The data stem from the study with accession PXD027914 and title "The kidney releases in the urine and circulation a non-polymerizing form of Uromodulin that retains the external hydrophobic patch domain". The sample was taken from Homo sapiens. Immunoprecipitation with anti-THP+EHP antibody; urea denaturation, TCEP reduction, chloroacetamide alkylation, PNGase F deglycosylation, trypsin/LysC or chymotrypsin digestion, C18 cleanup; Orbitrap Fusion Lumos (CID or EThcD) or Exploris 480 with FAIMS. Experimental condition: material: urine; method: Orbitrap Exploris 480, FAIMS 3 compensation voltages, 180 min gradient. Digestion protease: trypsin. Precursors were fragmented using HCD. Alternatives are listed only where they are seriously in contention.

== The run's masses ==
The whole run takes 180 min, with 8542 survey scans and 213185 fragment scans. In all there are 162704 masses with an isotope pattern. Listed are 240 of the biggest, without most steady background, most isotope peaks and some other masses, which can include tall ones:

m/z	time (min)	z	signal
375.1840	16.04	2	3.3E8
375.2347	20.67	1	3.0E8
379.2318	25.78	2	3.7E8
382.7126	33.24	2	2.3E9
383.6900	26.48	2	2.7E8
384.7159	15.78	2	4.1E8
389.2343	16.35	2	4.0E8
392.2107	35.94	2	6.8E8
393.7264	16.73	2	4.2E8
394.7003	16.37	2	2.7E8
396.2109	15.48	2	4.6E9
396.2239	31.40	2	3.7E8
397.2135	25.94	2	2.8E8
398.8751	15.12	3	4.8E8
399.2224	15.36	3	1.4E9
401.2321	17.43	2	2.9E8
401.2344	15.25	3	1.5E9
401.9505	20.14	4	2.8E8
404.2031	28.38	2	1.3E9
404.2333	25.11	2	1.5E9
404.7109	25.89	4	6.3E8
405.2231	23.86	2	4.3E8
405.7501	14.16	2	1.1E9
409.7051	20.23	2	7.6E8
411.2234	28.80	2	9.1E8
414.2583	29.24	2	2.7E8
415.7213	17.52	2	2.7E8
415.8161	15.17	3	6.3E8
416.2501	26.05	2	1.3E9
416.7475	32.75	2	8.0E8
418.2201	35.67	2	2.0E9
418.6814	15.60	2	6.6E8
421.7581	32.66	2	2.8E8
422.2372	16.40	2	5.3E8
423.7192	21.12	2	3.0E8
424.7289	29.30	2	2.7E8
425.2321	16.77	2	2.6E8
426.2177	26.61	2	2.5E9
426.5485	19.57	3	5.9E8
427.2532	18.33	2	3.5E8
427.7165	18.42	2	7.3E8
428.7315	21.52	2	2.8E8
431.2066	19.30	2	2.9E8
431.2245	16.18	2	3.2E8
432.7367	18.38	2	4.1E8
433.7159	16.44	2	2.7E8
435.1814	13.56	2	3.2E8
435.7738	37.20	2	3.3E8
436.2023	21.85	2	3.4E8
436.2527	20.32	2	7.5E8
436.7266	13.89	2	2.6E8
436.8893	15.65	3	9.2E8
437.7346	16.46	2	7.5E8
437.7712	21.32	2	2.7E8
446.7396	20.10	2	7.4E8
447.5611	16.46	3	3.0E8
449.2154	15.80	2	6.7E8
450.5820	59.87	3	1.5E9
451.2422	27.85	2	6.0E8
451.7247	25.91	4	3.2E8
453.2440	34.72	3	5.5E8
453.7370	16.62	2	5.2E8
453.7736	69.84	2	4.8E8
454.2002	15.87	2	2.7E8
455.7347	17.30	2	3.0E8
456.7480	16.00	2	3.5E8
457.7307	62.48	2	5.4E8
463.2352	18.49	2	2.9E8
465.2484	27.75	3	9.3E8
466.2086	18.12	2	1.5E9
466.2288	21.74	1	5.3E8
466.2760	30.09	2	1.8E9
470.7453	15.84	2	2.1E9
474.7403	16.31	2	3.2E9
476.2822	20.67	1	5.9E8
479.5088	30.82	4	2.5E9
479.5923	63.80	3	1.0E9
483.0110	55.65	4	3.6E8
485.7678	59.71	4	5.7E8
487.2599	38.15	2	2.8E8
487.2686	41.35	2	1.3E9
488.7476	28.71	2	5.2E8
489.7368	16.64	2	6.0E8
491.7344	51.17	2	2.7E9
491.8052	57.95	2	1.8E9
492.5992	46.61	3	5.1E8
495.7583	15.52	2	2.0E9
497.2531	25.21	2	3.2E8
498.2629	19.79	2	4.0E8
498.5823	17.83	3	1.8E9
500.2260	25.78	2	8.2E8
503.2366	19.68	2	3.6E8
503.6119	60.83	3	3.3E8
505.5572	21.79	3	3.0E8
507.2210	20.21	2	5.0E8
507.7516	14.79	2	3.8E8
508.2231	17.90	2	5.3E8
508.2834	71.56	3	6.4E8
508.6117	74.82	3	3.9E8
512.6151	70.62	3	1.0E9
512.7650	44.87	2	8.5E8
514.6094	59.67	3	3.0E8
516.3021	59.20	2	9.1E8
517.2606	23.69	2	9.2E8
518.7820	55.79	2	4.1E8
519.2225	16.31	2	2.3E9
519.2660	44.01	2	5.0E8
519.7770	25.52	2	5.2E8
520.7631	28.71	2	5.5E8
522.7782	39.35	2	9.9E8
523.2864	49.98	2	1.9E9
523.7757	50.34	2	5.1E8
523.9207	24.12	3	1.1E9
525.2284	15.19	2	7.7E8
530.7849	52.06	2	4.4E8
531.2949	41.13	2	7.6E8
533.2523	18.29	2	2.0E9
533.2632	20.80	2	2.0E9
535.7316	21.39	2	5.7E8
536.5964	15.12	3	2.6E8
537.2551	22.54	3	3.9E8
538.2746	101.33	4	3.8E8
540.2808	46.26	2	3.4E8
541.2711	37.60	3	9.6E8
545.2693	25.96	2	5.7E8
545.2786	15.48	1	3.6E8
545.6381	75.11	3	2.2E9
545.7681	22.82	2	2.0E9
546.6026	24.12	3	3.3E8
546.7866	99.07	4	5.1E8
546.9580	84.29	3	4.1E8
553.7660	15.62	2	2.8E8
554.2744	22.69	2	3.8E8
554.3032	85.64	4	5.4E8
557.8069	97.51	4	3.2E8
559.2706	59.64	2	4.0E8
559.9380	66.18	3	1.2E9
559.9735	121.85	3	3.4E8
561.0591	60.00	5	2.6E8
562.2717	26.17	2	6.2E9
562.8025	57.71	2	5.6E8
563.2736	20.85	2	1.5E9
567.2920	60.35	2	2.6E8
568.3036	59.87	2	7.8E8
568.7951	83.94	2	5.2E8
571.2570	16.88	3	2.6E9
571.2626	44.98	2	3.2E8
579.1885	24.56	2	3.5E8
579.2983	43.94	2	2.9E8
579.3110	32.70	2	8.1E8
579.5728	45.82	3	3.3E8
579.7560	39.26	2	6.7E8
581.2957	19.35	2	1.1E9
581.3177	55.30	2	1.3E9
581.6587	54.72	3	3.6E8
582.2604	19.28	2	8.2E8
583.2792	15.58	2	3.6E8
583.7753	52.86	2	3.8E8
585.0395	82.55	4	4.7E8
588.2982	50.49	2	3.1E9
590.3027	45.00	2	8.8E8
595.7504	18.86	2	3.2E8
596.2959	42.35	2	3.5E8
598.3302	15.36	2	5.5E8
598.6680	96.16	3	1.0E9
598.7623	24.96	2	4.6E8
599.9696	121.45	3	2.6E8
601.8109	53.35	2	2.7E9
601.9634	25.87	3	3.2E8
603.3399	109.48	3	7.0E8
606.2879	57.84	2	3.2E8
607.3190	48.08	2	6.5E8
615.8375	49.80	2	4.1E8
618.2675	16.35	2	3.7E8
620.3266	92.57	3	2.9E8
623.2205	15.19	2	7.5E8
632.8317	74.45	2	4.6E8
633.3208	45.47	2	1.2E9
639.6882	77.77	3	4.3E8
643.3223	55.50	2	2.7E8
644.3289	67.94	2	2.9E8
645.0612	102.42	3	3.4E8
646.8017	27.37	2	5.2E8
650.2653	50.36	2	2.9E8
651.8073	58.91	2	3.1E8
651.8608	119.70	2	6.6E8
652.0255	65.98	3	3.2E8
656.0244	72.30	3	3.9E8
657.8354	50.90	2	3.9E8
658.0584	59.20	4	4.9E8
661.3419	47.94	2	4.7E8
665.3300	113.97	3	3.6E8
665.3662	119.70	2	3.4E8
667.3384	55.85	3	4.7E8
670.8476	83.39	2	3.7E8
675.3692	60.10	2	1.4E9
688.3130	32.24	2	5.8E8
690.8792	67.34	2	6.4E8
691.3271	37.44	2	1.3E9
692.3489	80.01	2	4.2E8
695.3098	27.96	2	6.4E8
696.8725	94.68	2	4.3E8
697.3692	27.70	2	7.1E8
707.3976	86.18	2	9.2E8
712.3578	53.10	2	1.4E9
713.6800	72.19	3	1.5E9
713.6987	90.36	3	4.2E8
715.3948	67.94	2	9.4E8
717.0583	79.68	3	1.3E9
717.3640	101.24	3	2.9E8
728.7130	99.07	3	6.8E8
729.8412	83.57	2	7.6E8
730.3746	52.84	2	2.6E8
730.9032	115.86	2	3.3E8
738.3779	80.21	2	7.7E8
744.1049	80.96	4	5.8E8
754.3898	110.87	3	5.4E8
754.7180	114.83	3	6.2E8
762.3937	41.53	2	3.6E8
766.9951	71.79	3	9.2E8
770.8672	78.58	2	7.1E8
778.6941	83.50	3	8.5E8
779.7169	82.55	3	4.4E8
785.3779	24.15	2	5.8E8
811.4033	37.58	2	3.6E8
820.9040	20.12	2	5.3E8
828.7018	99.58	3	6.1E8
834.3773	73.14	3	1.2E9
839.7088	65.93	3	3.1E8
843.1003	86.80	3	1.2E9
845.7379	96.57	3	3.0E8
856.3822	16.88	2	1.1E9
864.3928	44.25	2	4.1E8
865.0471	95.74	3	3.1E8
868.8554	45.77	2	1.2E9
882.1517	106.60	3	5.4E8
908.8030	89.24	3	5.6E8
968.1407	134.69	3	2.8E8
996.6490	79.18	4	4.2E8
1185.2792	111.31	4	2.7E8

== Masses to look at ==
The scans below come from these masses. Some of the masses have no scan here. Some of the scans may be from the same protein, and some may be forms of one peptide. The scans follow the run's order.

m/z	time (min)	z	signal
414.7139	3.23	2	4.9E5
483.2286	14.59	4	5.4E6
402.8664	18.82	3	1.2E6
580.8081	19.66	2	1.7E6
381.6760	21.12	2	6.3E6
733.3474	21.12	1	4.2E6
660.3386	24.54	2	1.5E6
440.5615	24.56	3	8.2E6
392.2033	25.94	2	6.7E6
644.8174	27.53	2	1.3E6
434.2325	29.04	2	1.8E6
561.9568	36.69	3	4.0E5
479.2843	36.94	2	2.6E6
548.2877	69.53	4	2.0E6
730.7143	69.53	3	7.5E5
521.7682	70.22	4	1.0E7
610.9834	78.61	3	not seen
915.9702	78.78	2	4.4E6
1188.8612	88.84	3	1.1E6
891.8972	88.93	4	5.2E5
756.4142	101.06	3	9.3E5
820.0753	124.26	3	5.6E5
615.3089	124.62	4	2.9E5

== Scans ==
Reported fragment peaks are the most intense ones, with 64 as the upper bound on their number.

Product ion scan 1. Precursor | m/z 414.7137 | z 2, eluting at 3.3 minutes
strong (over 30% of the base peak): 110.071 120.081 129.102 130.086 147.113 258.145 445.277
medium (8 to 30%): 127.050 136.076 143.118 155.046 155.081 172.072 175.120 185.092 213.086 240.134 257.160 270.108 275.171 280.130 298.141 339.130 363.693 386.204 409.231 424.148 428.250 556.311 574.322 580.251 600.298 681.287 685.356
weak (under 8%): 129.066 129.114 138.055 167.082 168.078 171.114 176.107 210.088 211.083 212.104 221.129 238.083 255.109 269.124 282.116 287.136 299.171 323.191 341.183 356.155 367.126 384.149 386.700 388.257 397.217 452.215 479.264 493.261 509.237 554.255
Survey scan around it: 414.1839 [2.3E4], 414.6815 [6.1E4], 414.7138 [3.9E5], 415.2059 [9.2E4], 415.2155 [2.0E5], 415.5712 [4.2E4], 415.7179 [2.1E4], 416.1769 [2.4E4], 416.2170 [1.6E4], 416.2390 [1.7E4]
Leading candidate: GNT(-18.01)EGLQK - highly likely, 90%
Peaks accounted for:
m/z 129.102: y1-H2O
m/z 147.113: y1
m/z 258.145: y2-NH3
m/z 445.277: y4
m/z 130.086: y1-NH3
m/z 574.322: y5
m/z 257.160: y2-H2O
m/z 275.171: y2
m/z 424.148: b5-NH3
m/z 386.204: y7²⁺
m/z 172.072: b2
m/z 556.311: y5-H2O
m/z 270.108: int. T(-18.01)EG
m/z 155.046: b2-NH3
m/z 428.250: y4-NH3
m/z 299.171: int. GLQ
m/z 367.126: b4-NH3
m/z 255.109: b3
m/z 238.083: b3-NH3
m/z 554.255: b6
m/z 388.257: y3
m/z 356.155: a4
m/z 384.149: b4

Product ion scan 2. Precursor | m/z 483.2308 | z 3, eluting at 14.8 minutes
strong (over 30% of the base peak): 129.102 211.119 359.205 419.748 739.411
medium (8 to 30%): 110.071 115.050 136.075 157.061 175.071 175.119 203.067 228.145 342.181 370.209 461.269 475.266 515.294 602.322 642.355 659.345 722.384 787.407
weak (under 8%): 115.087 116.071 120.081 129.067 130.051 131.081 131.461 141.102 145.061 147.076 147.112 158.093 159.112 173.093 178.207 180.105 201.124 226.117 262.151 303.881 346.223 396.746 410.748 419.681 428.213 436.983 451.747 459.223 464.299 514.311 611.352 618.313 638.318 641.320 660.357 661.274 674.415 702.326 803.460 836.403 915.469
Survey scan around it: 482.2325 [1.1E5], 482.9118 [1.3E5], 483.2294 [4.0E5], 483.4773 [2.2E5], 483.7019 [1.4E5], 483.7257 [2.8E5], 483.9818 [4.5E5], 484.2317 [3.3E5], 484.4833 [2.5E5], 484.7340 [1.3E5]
Leading candidate: SDSDKQQGSGVPSR - almost certain, 99%
Peaks accounted for:
m/z 359.205: y3
m/z 175.119: y1
m/z 175.071: a2
m/z 659.345: y7
m/z 203.067: b2
m/z 515.294: y5
m/z 787.407: y8
m/z 342.181: y3-NH3
m/z 602.322: y6
m/z 180.105: y3²⁺
m/z 915.469: y9
m/z 661.274: b6
m/z 459.223: int. SDKQ
m/z 262.151: y2
m/z 158.093: y1-NH3

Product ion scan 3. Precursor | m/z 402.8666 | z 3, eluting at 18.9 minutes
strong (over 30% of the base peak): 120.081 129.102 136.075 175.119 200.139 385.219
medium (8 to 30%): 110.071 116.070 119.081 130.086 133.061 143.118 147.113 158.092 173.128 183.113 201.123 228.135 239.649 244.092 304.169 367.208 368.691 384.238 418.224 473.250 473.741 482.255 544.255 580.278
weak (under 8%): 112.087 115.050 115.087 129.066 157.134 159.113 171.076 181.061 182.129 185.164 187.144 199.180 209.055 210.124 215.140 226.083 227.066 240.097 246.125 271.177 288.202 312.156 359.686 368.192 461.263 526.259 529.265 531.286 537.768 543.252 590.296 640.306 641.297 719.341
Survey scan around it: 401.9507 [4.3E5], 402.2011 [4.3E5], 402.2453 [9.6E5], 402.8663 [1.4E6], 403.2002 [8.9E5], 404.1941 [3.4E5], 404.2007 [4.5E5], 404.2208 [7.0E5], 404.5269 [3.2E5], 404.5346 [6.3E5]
Leading candidate: DQQVEEFRR - almost certain, 99%
Peaks accounted for:
m/z 175.119: y1
m/z 120.081: imm(F)
m/z 473.741: y7-NH3²⁺
m/z 418.224: y6²⁺
m/z 368.691: y5²⁺
m/z 158.092: y1-NH3
m/z 239.649: y3²⁺
m/z 482.255: y7²⁺
m/z 473.250: y7-H2O²⁺
m/z 304.169: y4²⁺
m/z 244.092: b2
m/z 112.087: imm(R-NH3)
m/z 359.686: y5-H2O²⁺
m/z 719.341: y5-NH3
m/z 537.768: y8-NH3²⁺
m/z 227.066: b2-NH3
m/z 461.263: y3-NH3
m/z 226.083: b2-H2O

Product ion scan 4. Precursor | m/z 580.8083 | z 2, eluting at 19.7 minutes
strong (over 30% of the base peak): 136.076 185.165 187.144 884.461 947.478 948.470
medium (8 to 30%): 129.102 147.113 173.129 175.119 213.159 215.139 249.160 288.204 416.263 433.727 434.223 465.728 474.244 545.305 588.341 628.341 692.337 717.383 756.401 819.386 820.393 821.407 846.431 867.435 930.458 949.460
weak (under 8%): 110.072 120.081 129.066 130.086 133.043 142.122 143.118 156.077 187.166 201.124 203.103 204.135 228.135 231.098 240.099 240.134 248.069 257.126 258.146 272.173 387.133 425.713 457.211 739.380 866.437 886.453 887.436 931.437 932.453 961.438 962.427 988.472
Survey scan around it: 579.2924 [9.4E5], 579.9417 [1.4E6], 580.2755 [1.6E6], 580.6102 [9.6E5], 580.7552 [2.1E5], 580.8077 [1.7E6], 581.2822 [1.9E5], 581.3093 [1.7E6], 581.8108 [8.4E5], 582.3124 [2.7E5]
Leading candidate: LVQQM(+15.99)EQLR - almost certain, 99%
Peaks accounted for:
m/z 185.165: a2
m/z 948.470: y7
m/z 884.461: y7-CH4SO
m/z 756.401: y6-CH4SO
m/z 820.393: y6
m/z 175.119: y1
m/z 545.305: y4
m/z 692.337: y5
m/z 465.728: y7-H2O²⁺
m/z 628.341: y5-CH4SO
m/z 213.159: b2
m/z 416.263: y3
m/z 288.204: y2
m/z 930.458: y7-H2O
m/z 931.437: y7-NH3

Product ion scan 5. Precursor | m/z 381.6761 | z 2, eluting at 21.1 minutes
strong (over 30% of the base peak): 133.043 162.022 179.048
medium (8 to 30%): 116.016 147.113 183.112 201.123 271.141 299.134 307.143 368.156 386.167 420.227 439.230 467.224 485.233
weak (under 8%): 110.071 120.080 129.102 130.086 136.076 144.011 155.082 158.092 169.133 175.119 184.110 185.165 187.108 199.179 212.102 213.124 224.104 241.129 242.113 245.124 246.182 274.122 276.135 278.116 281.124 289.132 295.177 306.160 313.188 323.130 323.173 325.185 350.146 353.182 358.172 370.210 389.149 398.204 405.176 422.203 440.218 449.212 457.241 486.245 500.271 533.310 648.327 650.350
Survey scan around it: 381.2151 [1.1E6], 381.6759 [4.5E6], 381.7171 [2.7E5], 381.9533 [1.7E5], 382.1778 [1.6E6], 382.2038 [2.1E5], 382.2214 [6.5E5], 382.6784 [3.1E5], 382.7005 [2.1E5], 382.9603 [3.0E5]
Leading candidate: QAGEVVC(+57.02) - more likely than not, 80%; anything else - less likely, 20%
Peaks accounted for:
m/z 179.048: y1
m/z 133.043: imm(C(cam))
m/z 467.224: b5-H2O
m/z 386.167: b4
m/z 485.233: b5
m/z 368.156: b4-H2O
m/z 457.241: a5
m/z 278.116: y2
m/z 358.172: a4

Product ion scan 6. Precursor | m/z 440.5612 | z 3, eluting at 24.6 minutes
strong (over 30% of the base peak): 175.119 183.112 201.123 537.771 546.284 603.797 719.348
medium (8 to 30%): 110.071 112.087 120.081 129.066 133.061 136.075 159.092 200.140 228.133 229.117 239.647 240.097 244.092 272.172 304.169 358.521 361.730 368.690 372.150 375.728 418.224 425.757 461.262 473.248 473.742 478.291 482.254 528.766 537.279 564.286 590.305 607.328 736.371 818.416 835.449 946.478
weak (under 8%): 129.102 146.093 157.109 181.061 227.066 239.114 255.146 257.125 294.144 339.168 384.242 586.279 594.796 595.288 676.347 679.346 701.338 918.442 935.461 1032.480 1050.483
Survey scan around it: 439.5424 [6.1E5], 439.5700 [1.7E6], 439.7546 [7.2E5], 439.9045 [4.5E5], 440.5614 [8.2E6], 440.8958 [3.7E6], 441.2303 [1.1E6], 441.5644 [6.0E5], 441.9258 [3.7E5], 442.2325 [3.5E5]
Relative to scan 3, the neutral mass is about 113.08 Da heavier. Shared peaks include scan 3's y1, y3²⁺, y4²⁺, y5²⁺, y6²⁺ and y7²⁺.
Leading candidate: LDQQVEEFRR - almost certain, 99%
Peaks accounted for:
m/z 603.797: y9²⁺
m/z 537.771: y8-NH3²⁺
m/z 546.284: y8²⁺
m/z 175.119: y1
m/z 201.123: a2
m/z 719.348: y5-NH3
m/z 482.254: y7²⁺
m/z 537.279: y8-H2O²⁺
m/z 473.742: y7-NH3²⁺
m/z 418.224: y6²⁺
m/z 818.416: y6-NH3
m/z 244.092: int. DQ
m/z 120.081: imm(F)
m/z 590.305: y4-NH3
m/z 368.690: y5²⁺
m/z 112.087: imm(R-NH3)
m/z 229.117: b2
m/z 304.169: y4²⁺
m/z 228.133: int. QV
m/z 200.140: int. QV-CO
m/z 736.371: y5
m/z 239.647: y3²⁺
m/z 461.262: y3-NH3
m/z 478.291: y3
m/z 372.150: int. DQQ
m/z 473.248: y7-H2O²⁺
m/z 946.478: y7-NH3
m/z 835.449: y6
m/z 607.328: y4
m/z 595.288: y9-NH3²⁺
m/z 257.125: int. QQ
m/z 594.796: y9-H2O²⁺
m/z 339.168: b3-H2O
m/z 157.109: y1-H2O

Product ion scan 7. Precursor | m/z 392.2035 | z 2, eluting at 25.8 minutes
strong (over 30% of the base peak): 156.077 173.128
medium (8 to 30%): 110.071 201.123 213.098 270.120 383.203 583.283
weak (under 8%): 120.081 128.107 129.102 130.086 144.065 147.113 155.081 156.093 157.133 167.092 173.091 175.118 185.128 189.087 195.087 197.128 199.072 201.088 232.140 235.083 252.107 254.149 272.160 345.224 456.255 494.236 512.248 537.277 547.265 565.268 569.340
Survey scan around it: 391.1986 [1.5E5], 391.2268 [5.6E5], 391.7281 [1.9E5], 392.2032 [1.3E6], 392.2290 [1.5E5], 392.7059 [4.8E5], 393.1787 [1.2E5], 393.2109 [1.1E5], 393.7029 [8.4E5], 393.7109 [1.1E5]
Leading candidate: SLAELGGH - almost certain, 99%
Peaks accounted for:
m/z 173.128: a2
m/z 156.077: y1
m/z 270.120: y3
m/z 201.123: b2
m/z 383.203: y4
m/z 583.283: y6
m/z 213.098: y2
m/z 110.071: imm(H)
m/z 201.088: int. AE
m/z 173.091: int. AE-CO
m/z 494.236: y5-H2O
m/z 512.248: y5
m/z 195.087: y2-H2O
m/z 565.268: y6-H2O
m/z 272.160: b3
m/z 157.133: int. LA-CO
m/z 185.128: int. LA
m/z 252.107: y3-H2O
m/z 254.149: b3-H2O

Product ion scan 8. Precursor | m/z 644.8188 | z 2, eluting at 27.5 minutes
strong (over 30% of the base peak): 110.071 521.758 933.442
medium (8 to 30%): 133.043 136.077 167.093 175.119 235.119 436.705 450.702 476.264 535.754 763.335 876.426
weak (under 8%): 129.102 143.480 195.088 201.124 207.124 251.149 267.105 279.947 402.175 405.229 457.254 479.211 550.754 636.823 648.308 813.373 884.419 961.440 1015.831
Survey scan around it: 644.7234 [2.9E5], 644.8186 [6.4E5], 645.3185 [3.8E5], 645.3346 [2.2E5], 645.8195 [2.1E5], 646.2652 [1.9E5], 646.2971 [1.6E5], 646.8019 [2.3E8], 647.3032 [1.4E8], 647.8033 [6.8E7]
Leading candidate: LGPHAGDVEGHLS - almost certain, 99%
Peaks accounted for:
m/z 110.071: imm(H)
m/z 933.442: b10
m/z 535.754: b11²⁺
m/z 167.093: int. GH-CO
m/z 235.119: int. PH
m/z 476.264: b5
m/z 876.426: b9
m/z 813.373: y8
m/z 207.124: int. PH-CO
m/z 195.088: int. GH
m/z 648.308: b7
m/z 405.229: b4
m/z 550.754: y11-H2O²⁺
m/z 884.419: y9
m/z 251.149: int. HL
m/z 201.124: y2-H2O

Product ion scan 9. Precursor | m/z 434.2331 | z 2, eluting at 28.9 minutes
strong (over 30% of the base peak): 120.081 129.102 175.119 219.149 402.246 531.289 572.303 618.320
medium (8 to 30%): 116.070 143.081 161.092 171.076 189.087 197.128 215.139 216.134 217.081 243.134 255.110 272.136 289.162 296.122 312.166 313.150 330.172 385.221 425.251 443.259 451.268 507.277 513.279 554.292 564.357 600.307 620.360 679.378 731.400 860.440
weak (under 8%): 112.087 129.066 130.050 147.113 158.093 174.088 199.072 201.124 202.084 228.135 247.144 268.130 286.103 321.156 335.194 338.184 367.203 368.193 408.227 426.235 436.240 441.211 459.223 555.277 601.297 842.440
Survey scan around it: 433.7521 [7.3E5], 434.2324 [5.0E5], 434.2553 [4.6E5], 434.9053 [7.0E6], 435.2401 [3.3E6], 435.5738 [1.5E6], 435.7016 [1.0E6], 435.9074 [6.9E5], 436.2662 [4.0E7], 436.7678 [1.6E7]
Leading candidate: STDILYR - highly likely, 90%
Peaks accounted for:
m/z 175.119: y1
m/z 679.378: y5
m/z 189.087: b2
m/z 564.357: y4
m/z 451.268: y3
m/z 161.092: a2
m/z 171.076: b2-H2O
m/z 158.093: y1-NH3
m/z 338.184: y2
m/z 112.087: imm(R-NH3)
m/z 321.156: y2-NH3
m/z 286.103: b3-H2O
Likely interfering peptide: NSKIEISELNR (3+, m/z 434.91): b2 202.084, y2 289.162, y3 402.246, b4 443.259, y4 531.289, b5 572.303, y5 618.320

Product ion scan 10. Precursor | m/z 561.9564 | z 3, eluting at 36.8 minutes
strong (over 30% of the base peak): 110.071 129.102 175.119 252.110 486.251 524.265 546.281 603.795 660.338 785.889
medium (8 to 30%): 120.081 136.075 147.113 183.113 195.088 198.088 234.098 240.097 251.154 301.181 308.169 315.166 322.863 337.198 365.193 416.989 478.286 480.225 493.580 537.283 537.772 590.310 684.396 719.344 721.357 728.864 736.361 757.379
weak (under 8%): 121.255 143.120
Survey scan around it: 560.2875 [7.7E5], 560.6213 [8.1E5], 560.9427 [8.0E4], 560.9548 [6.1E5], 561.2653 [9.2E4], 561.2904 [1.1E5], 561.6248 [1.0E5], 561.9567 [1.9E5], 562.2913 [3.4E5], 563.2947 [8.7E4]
Against scan 6, this peptide measures about 364.19 Da heavier. Shared peaks include that scan's y1, y5 and y8²⁺. Shifted by that mass, divided by the ion's charge: that scan's y9²⁺ to 785.889 (y13²⁺ here).
Leading candidate: LGGHLDQQVEEFRR - almost certain, 99%
Peaks accounted for:
m/z 660.338: y10²⁺
m/z 110.071: imm(H)
m/z 603.795: b11²⁺
m/z 546.281: y8²⁺
m/z 486.251: y11³⁺
m/z 175.119: y1
m/z 524.265: y13³⁺
m/z 785.889: y13²⁺
m/z 252.110: int. GGH
m/z 365.193: b4
m/z 719.344: y5-NH3
m/z 537.772: y8-NH3²⁺
m/z 537.283: y8-H2O²⁺
m/z 728.864: y11²⁺
m/z 478.286: b5
m/z 757.379: y12²⁺
m/z 337.198: a4
m/z 721.357: b7
m/z 195.088: int. GH
m/z 736.361: y5
m/z 120.081: imm(F)
m/z 308.169: int. GHL
m/z 590.310: y4-NH3
m/z 143.120: a2

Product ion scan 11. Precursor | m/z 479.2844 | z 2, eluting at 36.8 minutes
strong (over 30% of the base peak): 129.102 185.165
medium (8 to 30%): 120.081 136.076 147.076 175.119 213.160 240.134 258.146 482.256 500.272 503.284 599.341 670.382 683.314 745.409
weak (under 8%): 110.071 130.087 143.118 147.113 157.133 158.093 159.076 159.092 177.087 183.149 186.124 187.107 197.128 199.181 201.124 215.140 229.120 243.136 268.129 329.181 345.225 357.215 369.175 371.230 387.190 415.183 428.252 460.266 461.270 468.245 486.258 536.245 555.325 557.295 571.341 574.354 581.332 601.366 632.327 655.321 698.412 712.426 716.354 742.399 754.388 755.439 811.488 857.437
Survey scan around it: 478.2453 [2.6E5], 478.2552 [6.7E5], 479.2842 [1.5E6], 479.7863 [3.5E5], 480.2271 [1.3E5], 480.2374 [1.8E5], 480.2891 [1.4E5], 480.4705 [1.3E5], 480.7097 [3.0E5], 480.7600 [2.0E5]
Leading candidate: KEVELIVQ - almost certain, 98%
Peaks accounted for:
m/z 240.134: b2-H2O
m/z 599.341: b5
m/z 147.076: y1
m/z 258.146: b2
m/z 357.215: b3
m/z 601.366: y5
m/z 581.332: b5-H2O
m/z 712.426: b6
m/z 486.258: b4
m/z 811.488: b7
m/z 468.245: b4-H2O
m/z 229.120: y2-NH3

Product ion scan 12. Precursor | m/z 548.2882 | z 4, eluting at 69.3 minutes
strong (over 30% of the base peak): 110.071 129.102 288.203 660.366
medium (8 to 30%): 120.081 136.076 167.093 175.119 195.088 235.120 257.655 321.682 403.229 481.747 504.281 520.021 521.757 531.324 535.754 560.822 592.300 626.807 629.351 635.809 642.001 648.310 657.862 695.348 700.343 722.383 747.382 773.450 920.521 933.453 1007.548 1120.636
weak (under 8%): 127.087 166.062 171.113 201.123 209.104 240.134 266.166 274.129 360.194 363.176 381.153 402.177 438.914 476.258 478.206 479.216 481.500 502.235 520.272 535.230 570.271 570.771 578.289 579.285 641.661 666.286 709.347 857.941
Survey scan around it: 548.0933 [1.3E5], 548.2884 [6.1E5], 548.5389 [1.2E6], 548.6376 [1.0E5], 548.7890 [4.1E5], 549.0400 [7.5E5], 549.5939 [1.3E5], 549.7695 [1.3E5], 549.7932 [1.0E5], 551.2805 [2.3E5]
Compared with scan 8, this peptide measures about 901.50 Da heavier. The peaks in common include that scan's b5, b7, b10 and b11²⁺.
Leading candidate: LGPHAGDVEGHLSFLEKDLR - almost certain, 99%
Peaks accounted for:
m/z 288.203: y2
m/z 110.071: imm(H)
m/z 660.366: y5
m/z 1007.548: y8
m/z 531.324: y4
m/z 120.081: imm(F)
m/z 403.229: y3
m/z 535.754: b11²⁺
m/z 175.119: y1
m/z 648.310: b7
m/z 626.807: b13-H2O²⁺
m/z 195.088: int. GH
m/z 773.450: y6
m/z 235.120: int. PH
m/z 635.809: b13²⁺
m/z 1120.636: y9
m/z 700.343: b14-H2O²⁺
m/z 560.822: y9²⁺
m/z 747.382: b8
m/z 722.383: y12²⁺
m/z 629.351: y10²⁺
m/z 167.093: int. GH-CO
m/z 933.453: b10
m/z 657.862: y11²⁺
m/z 481.747: y17⁴⁺ iso1
m/z 592.300: b12²⁺
m/z 920.521: y7
m/z 257.655: y4-NH3²⁺
m/z 504.281: y8²⁺
m/z 520.021: y19⁴⁺
m/z 321.682: y5-H2O²⁺
m/z 520.272: y19⁴⁺ iso1
m/z 209.104: int. HA
m/z 709.347: b14²⁺
m/z 476.258: b5
m/z 478.206: int. PHAGD
m/z 857.941: y15²⁺
m/z 641.661: y17³⁺
m/z 438.914: y11³⁺
m/z 481.500: y17⁴⁺
m/z 266.166: y4²⁺
m/z 171.113: b2
m/z 381.153: int. HAGD
m/z 363.176: int. GPHA
m/z 201.123: int. LS

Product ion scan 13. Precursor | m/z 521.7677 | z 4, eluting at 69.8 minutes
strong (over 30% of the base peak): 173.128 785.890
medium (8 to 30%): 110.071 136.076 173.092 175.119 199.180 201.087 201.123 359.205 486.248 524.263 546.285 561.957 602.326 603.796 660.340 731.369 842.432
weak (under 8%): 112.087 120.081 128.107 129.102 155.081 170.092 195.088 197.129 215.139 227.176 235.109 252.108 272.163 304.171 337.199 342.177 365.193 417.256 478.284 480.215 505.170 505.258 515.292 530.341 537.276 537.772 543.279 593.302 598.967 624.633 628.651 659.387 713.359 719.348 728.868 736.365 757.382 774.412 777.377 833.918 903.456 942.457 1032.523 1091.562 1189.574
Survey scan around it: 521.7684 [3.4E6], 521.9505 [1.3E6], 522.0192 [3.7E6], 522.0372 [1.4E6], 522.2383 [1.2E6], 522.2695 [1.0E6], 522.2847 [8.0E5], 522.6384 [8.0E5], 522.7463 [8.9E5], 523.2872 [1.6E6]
Compared with scan 10, this peptide measures about 400.19 Da heavier. The peaks in common include scan 10's y1, y8²⁺, y10²⁺, y11²⁺, y11³⁺, y12²⁺, y13²⁺ and y13³⁺.
Leading candidate: SLAELGGHLDQQVEEFRR - almost certain, 99%
Peaks accounted for:
m/z 173.128: a2
m/z 785.890: y13²⁺
m/z 175.119: y1
m/z 660.340: y10²⁺
m/z 201.087: int. AE
m/z 201.123: b2
m/z 173.092: int. AE-CO
m/z 546.285: y8²⁺
m/z 110.071: imm(H)
m/z 603.796: y9²⁺
m/z 842.432: y14²⁺
m/z 524.263: y13³⁺
m/z 486.248: y11³⁺
m/z 561.957: y14³⁺
m/z 252.108: int. GGH
m/z 728.868: y11²⁺
m/z 757.382: y12²⁺
m/z 195.088: int. GH
m/z 120.081: imm(F)
m/z 505.258: y12³⁺
m/z 777.377: y13-NH3²⁺
m/z 1091.562: y8
m/z 719.348: y5-NH3
m/z 537.772: y8-NH3²⁺
m/z 478.284: y3
m/z 365.193: int. LGGH
m/z 628.651: y16³⁺
m/z 304.171: y4²⁺
m/z 537.276: y8-H2O²⁺
m/z 272.163: b3
m/z 833.918: y14-NH3²⁺
m/z 112.087: imm(R-NH3)

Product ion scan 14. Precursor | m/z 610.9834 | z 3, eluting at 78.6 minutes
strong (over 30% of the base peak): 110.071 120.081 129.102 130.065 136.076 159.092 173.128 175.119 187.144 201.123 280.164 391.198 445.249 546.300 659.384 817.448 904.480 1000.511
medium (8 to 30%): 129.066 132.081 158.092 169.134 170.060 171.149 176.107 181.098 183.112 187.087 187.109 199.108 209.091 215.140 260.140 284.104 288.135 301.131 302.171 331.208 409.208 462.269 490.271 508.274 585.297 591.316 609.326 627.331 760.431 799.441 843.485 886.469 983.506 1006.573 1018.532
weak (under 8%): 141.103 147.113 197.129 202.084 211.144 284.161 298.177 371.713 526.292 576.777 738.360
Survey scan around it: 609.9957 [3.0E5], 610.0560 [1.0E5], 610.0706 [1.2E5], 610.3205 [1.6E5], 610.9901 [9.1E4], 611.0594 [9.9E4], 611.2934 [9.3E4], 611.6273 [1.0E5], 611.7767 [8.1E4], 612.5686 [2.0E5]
Leading candidate: EPVTVTWNSGTLTNGVR - almost certain, 99%
Peaks accounted for:
m/z 546.300: y5
m/z 159.092: imm(W)
m/z 659.384: y6
m/z 173.128: int. VT-CO
m/z 175.119: y1
m/z 817.448: y8
m/z 187.144: int. TL-CO
m/z 904.480: y9
m/z 201.123: int. VT
m/z 445.249: y4
m/z 1000.511: y10-H2O
m/z 260.140: int. TW-CO
m/z 209.091: b2-H2O
m/z 409.208: b4-H2O
m/z 183.112: int. VT-H2O
m/z 886.469: y9-H2O
m/z 760.431: y7
m/z 288.135: int. TW
m/z 215.140: int. TL
m/z 799.441: y8-H2O
m/z 609.326: b6-H2O
m/z 331.208: y3
m/z 301.131: int. WN
m/z 169.134: int. PV-CO
m/z 158.092: y1-NH3
m/z 302.171: int. TVT
m/z 1018.532: y10
m/z 627.331: b6
m/z 199.108: a2
m/z 508.274: b5-H2O
m/z 197.129: int. PV
m/z 526.292: b5
m/z 371.713: y7-H2O²⁺
m/z 284.161: int. TVT-H2O
m/z 298.177: a3

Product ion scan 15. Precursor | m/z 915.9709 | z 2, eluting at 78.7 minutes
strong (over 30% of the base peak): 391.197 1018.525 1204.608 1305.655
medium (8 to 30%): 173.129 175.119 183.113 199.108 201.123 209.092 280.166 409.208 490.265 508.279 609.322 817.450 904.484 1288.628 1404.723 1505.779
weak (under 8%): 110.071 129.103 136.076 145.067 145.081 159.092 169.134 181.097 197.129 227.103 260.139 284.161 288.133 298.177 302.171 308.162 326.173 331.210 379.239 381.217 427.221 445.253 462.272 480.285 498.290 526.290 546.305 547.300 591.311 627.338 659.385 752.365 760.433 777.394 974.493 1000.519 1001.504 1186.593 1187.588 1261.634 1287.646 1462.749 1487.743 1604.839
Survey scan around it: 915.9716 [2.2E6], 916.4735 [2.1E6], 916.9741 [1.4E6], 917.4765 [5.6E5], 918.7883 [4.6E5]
Same neutral mass as scan 14, at another charge and at about the same time. The peaks in common include that scan's y3, y4, y5, y6, y7, y8, y9 and y10.
Leading candidate: EPVTVTWNSGTLTNGVR - almost certain, 99%
Peaks accounted for:
m/z 1305.655: y12
m/z 1204.608: y11
m/z 1018.525: y10
m/z 409.208: b4-H2O
m/z 1505.779: y14
m/z 904.484: y9
m/z 1404.723: y13
m/z 817.450: y8
m/z 173.129: int. VT-CO
m/z 183.113: int. VT-H2O
m/z 201.123: int. VT
m/z 1288.628: y12-NH3
m/z 609.322: b6-H2O
m/z 209.092: b2-H2O
m/z 508.279: b5-H2O
m/z 199.108: a2
m/z 175.119: y1
m/z 546.305: y5
m/z 427.221: b4
m/z 298.177: a3
m/z 302.171: int. TVT
m/z 197.129: int. PV
m/z 227.103: b2
m/z 1001.504: y10-NH3
m/z 659.385: y6
m/z 284.161: int. TVT-H2O
m/z 159.092: imm(W)
m/z 169.134: int. PV-CO
m/z 1287.646: y12-H2O
m/z 1604.839: y15
m/z 1187.588: y11-NH3
m/z 760.433: y7
m/z 308.162: b3-H2O
m/z 331.210: y3
m/z 445.253: y4
m/z 260.139: int. TW-CO
m/z 526.290: b5
m/z 498.290: a5
m/z 326.173: b3
m/z 1000.519: y10-H2O
m/z 288.133: int. TW
m/z 1487.743: y14-H2O
m/z 1186.593: y11-H2O
m/z 627.338: b6

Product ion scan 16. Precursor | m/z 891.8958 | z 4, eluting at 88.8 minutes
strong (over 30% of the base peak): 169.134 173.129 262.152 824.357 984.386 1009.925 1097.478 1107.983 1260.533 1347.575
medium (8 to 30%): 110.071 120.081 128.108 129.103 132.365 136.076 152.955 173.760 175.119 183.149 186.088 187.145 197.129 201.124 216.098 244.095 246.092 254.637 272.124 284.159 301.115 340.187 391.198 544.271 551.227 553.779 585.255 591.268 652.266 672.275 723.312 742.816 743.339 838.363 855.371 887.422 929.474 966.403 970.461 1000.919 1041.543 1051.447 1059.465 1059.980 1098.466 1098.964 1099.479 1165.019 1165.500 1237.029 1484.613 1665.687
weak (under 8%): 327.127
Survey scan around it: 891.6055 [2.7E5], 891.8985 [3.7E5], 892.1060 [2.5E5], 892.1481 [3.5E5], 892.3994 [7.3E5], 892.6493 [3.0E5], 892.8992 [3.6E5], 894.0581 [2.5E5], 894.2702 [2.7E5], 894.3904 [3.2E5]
Leading candidate: VTNEGTTSTLTMNPVSFGNEHSYLC(+57.02)TATC(+57.02)ESR - almost certain, 99%
Peaks accounted for:
m/z 1107.983: y19²⁺
m/z 1009.925: y17²⁺
m/z 1347.575: y11
m/z 984.386: y8
m/z 1097.478: y9
m/z 169.134: int. PV-CO
m/z 1260.533: y10
m/z 824.357: y7
m/z 173.129: a2
m/z 262.152: y2
m/z 966.403: y16²⁺
m/z 1484.613: y12
m/z 120.081: imm(F)
m/z 175.119: y1
m/z 1059.465: y18²⁺
m/z 1099.479: y19-NH3²⁺
m/z 110.071: imm(H)
m/z 652.266: y5
m/z 1098.964: y19-H2O²⁺
m/z 201.124: b2
m/z 1165.019: y20²⁺
m/z 723.312: y6
m/z 216.098: int. TN
m/z 551.227: y4
m/z 742.816: y12²⁺
m/z 1000.919: y17-H2O²⁺
m/z 244.095: int. NE
m/z 585.255: b6-NH3
m/z 136.076: imm(Y)
m/z 197.129: int. PV
m/z 284.159: int. PVS
m/z 246.092: int. MN
m/z 301.115: int. NEG
m/z 391.198: y3

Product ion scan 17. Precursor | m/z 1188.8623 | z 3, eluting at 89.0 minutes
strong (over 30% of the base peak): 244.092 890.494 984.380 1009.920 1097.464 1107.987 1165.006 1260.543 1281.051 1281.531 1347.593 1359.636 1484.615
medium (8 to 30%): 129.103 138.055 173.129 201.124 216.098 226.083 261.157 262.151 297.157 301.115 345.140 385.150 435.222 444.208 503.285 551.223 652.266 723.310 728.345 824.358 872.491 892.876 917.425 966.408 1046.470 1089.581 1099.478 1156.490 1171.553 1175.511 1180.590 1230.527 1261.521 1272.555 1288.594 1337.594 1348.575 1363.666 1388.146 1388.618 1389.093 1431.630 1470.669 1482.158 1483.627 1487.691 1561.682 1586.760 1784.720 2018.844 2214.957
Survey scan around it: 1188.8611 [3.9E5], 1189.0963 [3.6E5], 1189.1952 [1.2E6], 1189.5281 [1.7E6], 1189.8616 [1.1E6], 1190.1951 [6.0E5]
Same neutral mass as scan 16, in a different charge state and at about the same time. Recurring here: that scan's y8, y9, y10, y12, y16²⁺, y17²⁺, y19²⁺ and y20²⁺.
Leading candidate: VTNEGTTSTLTMNPVSFGNEHSYLC(+57.02)TATC(+57.02)ESR - almost certain, 99%
Peaks accounted for:
m/z 1107.987: y19²⁺
m/z 984.380: y8
m/z 1009.920: y17²⁺
m/z 1281.051: y22²⁺
m/z 244.092: int. NE
m/z 1097.464: y9
m/z 1260.543: y10
m/z 1484.615: y12
m/z 1165.006: y20²⁺
m/z 1784.720: y15
m/z 824.358: y7
m/z 1431.630: y25²⁺
m/z 1099.478: y19-NH3²⁺
m/z 297.157: b3-H2O
m/z 551.223: y4
m/z 216.098: int. TN
m/z 262.151: y2
m/z 1230.527: y21²⁺
m/z 1156.490: y20-NH3²⁺
m/z 652.266: y5
m/z 723.310: y6
m/z 2018.844: y17
m/z 1482.158: y26²⁺
m/z 173.129: a2
m/z 444.208: b4
m/z 1337.594: y23²⁺
m/z 966.408: y16²⁺
m/z 2214.957: y19
m/z 345.140: int. TNE
m/z 201.124: b2
m/z 892.876: y15²⁺
m/z 226.083: int. NE-H2O
m/z 1272.555: y22-NH3²⁺
m/z 301.115: int. NEG
Likely interfering peptide: LASYLDKVQALEEANNDLENK (2+, m/z 1189.10): y2 261.157, b4 435.222, y4 503.285, b8 890.494, y9 1046.470, y12 1359.636, y13 1487.691, y14 1586.760

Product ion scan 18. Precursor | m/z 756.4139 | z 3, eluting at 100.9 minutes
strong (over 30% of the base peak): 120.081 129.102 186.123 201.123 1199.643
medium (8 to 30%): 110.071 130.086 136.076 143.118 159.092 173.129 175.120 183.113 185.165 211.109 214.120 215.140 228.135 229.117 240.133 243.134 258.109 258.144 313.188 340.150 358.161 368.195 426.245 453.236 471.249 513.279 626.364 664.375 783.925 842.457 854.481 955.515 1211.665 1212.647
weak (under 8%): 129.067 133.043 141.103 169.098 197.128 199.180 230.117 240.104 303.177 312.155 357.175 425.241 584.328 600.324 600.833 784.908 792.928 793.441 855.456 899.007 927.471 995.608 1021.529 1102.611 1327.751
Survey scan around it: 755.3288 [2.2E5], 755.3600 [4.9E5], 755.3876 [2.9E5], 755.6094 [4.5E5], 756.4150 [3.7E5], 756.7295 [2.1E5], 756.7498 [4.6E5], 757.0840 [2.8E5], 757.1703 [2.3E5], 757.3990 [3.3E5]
Leading candidate: EVELIVQEKPFTVEISPGPR - almost certain, 99%
Peaks accounted for:
m/z 1199.643: y11
m/z 201.123: a2
m/z 120.081: imm(F)
m/z 358.161: b3
m/z 229.117: b2
m/z 240.133: int. EK-H2O
m/z 340.150: b3-H2O
m/z 626.364: y6
m/z 453.236: b4-H2O
m/z 243.134: int. EL
m/z 228.135: int. VQ
m/z 211.109: b2-H2O
m/z 426.245: y4
m/z 842.457: y15²⁺
m/z 175.120: y1
m/z 471.249: b4
m/z 955.515: y9
m/z 664.375: y12²⁺
m/z 513.279: y5
m/z 258.109: int. QE
m/z 783.925: y14-H2O²⁺
m/z 215.140: int. EL-CO
m/z 854.481: y8
m/z 258.144: int. EK
m/z 357.175: int. VQE
m/z 1102.611: y10
m/z 584.328: b5
m/z 1327.751: y12
m/z 899.007: y16²⁺
m/z 793.441: b7-H2O
m/z 792.928: y14²⁺
m/z 600.324: y11²⁺

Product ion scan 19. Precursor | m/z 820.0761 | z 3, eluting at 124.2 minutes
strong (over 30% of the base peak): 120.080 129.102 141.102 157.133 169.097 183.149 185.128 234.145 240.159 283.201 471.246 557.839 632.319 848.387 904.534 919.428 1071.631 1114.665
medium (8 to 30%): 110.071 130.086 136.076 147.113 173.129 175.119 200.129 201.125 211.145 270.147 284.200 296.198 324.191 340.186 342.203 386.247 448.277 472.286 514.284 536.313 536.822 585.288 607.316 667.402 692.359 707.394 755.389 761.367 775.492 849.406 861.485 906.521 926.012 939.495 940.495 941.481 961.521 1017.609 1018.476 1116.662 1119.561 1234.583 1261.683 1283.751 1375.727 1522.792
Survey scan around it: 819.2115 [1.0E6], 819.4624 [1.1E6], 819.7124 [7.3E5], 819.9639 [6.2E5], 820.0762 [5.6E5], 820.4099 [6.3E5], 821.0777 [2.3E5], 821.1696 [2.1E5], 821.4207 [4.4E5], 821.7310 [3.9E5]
Leading candidate: AIVAGDEVIQEVDTVASEC(+57.02)PSLR - almost certain, 99%
Peaks accounted for:
m/z 919.428: y8
m/z 848.387: y7
m/z 185.128: b2
m/z 157.133: a2
m/z 632.319: y5
m/z 175.119: y1
m/z 1234.583: y11
m/z 342.203: int. EVI
m/z 284.200: b3
m/z 761.367: y6
m/z 755.389: b8
m/z 1119.561: y10
m/z 472.286: y4
m/z 324.191: int. EVI-H2O
m/z 1522.792: b15-NH3

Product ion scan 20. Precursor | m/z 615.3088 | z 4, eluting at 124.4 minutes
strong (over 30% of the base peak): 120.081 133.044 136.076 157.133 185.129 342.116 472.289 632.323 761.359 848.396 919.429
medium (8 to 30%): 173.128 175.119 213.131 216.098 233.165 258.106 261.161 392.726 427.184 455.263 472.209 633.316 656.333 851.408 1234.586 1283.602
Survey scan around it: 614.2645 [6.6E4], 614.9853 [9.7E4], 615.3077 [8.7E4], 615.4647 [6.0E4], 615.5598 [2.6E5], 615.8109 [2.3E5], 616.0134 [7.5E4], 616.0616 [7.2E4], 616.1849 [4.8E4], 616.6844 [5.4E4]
The same neutral mass as scan 19, in a different charge state and at about the same time. Recurring here: scan 19's b2, y1, y4, y5, y6, y7, y8 and y11.
Leading candidate: AIVAGDEVIQEVDTVASEC(+57.02)PSLR - highly likely, 90%
Peaks accounted for:
m/z 157.133: a2
m/z 919.429: y8
m/z 472.289: y4
m/z 632.323: y5
m/z 848.396: y7
m/z 185.129: b2
m/z 133.044: imm(C(cam))
m/z 761.359: y6
m/z 656.333: b7
m/z 175.119: y1
m/z 1234.586: y11
m/z 455.263: y4-NH3

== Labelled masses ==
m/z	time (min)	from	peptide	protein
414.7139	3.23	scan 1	GNT(-18.01)EGLQK	APOA4
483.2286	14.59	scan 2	SDSDKQQGSGVPSR	IGLV5-45 (or a close relative)
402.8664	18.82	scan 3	DQQVEEFRR	APOA4
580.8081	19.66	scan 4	LVQQM(+15.99)EQLR	APOA4
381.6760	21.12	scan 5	QAGEVVC(+57.02) (uncertain)	IMPA1, if the peptide is right
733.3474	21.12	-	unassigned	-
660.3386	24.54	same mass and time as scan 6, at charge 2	LDQQVEEFRR	APOA4
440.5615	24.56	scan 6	LDQQVEEFRR	APOA4
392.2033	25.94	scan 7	SLAELGGH	APOA4
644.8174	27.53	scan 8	LGPHAGDVEGHLS	APOA4
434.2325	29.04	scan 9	STDILYR	ACSM2A (or a close relative)
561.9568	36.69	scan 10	LGGHLDQQVEEFRR	APOA4
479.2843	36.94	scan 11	KEVELIVQ	VCAM1
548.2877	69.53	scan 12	LGPHAGDVEGHLSFLEKDLR	APOA4
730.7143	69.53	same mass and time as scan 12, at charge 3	LGPHAGDVEGHLSFLEKDLR	APOA4
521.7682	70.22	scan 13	SLAELGGHLDQQVEEFRR	APOA4
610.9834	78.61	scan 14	EPVTVTWNSGTLTNGVR	-
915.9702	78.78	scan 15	EPVTVTWNSGTLTNGVR	-
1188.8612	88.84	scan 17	VTNEGTTSTLTMNPVSFGNEHSYLC(+57.02)TATC(+57.02)ESR	VCAM1
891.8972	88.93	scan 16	VTNEGTTSTLTMNPVSFGNEHSYLC(+57.02)TATC(+57.02)ESR	VCAM1
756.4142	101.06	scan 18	EVELIVQEKPFTVEISPGPR	VCAM1
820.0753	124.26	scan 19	AIVAGDEVIQEVDTVASEC(+57.02)PSLR	ACSM2A (or a close relative)
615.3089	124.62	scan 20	AIVAGDEVIQEVDTVASEC(+57.02)PSLR	ACSM2A (or a close relative)

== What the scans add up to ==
- Scans 1, 3, 4, 6, 7, 8, 10, 12 and 13: 9 peptides of Apolipoprotein A-IV (APOA4, P06727). These scans cover residues 280-305, 318-326 and 329-348 of its 396 residues.
- Scans 9, 19 and 20: 2 peptides of Acyl-coenzyme A synthetase ACSM2A, mitochondrial (ACSM2A, Q08AH3). These scans cover residues 142-148 and 156-178 of its 577 residues. Each could also come from a close relative.
- Scans 11, 16, 17 and 18: 3 peptides of Vascular cell adhesion protein 1 (VCAM1, P19320). These scans cover residues 71-102 and 302-322 of its 739 residues.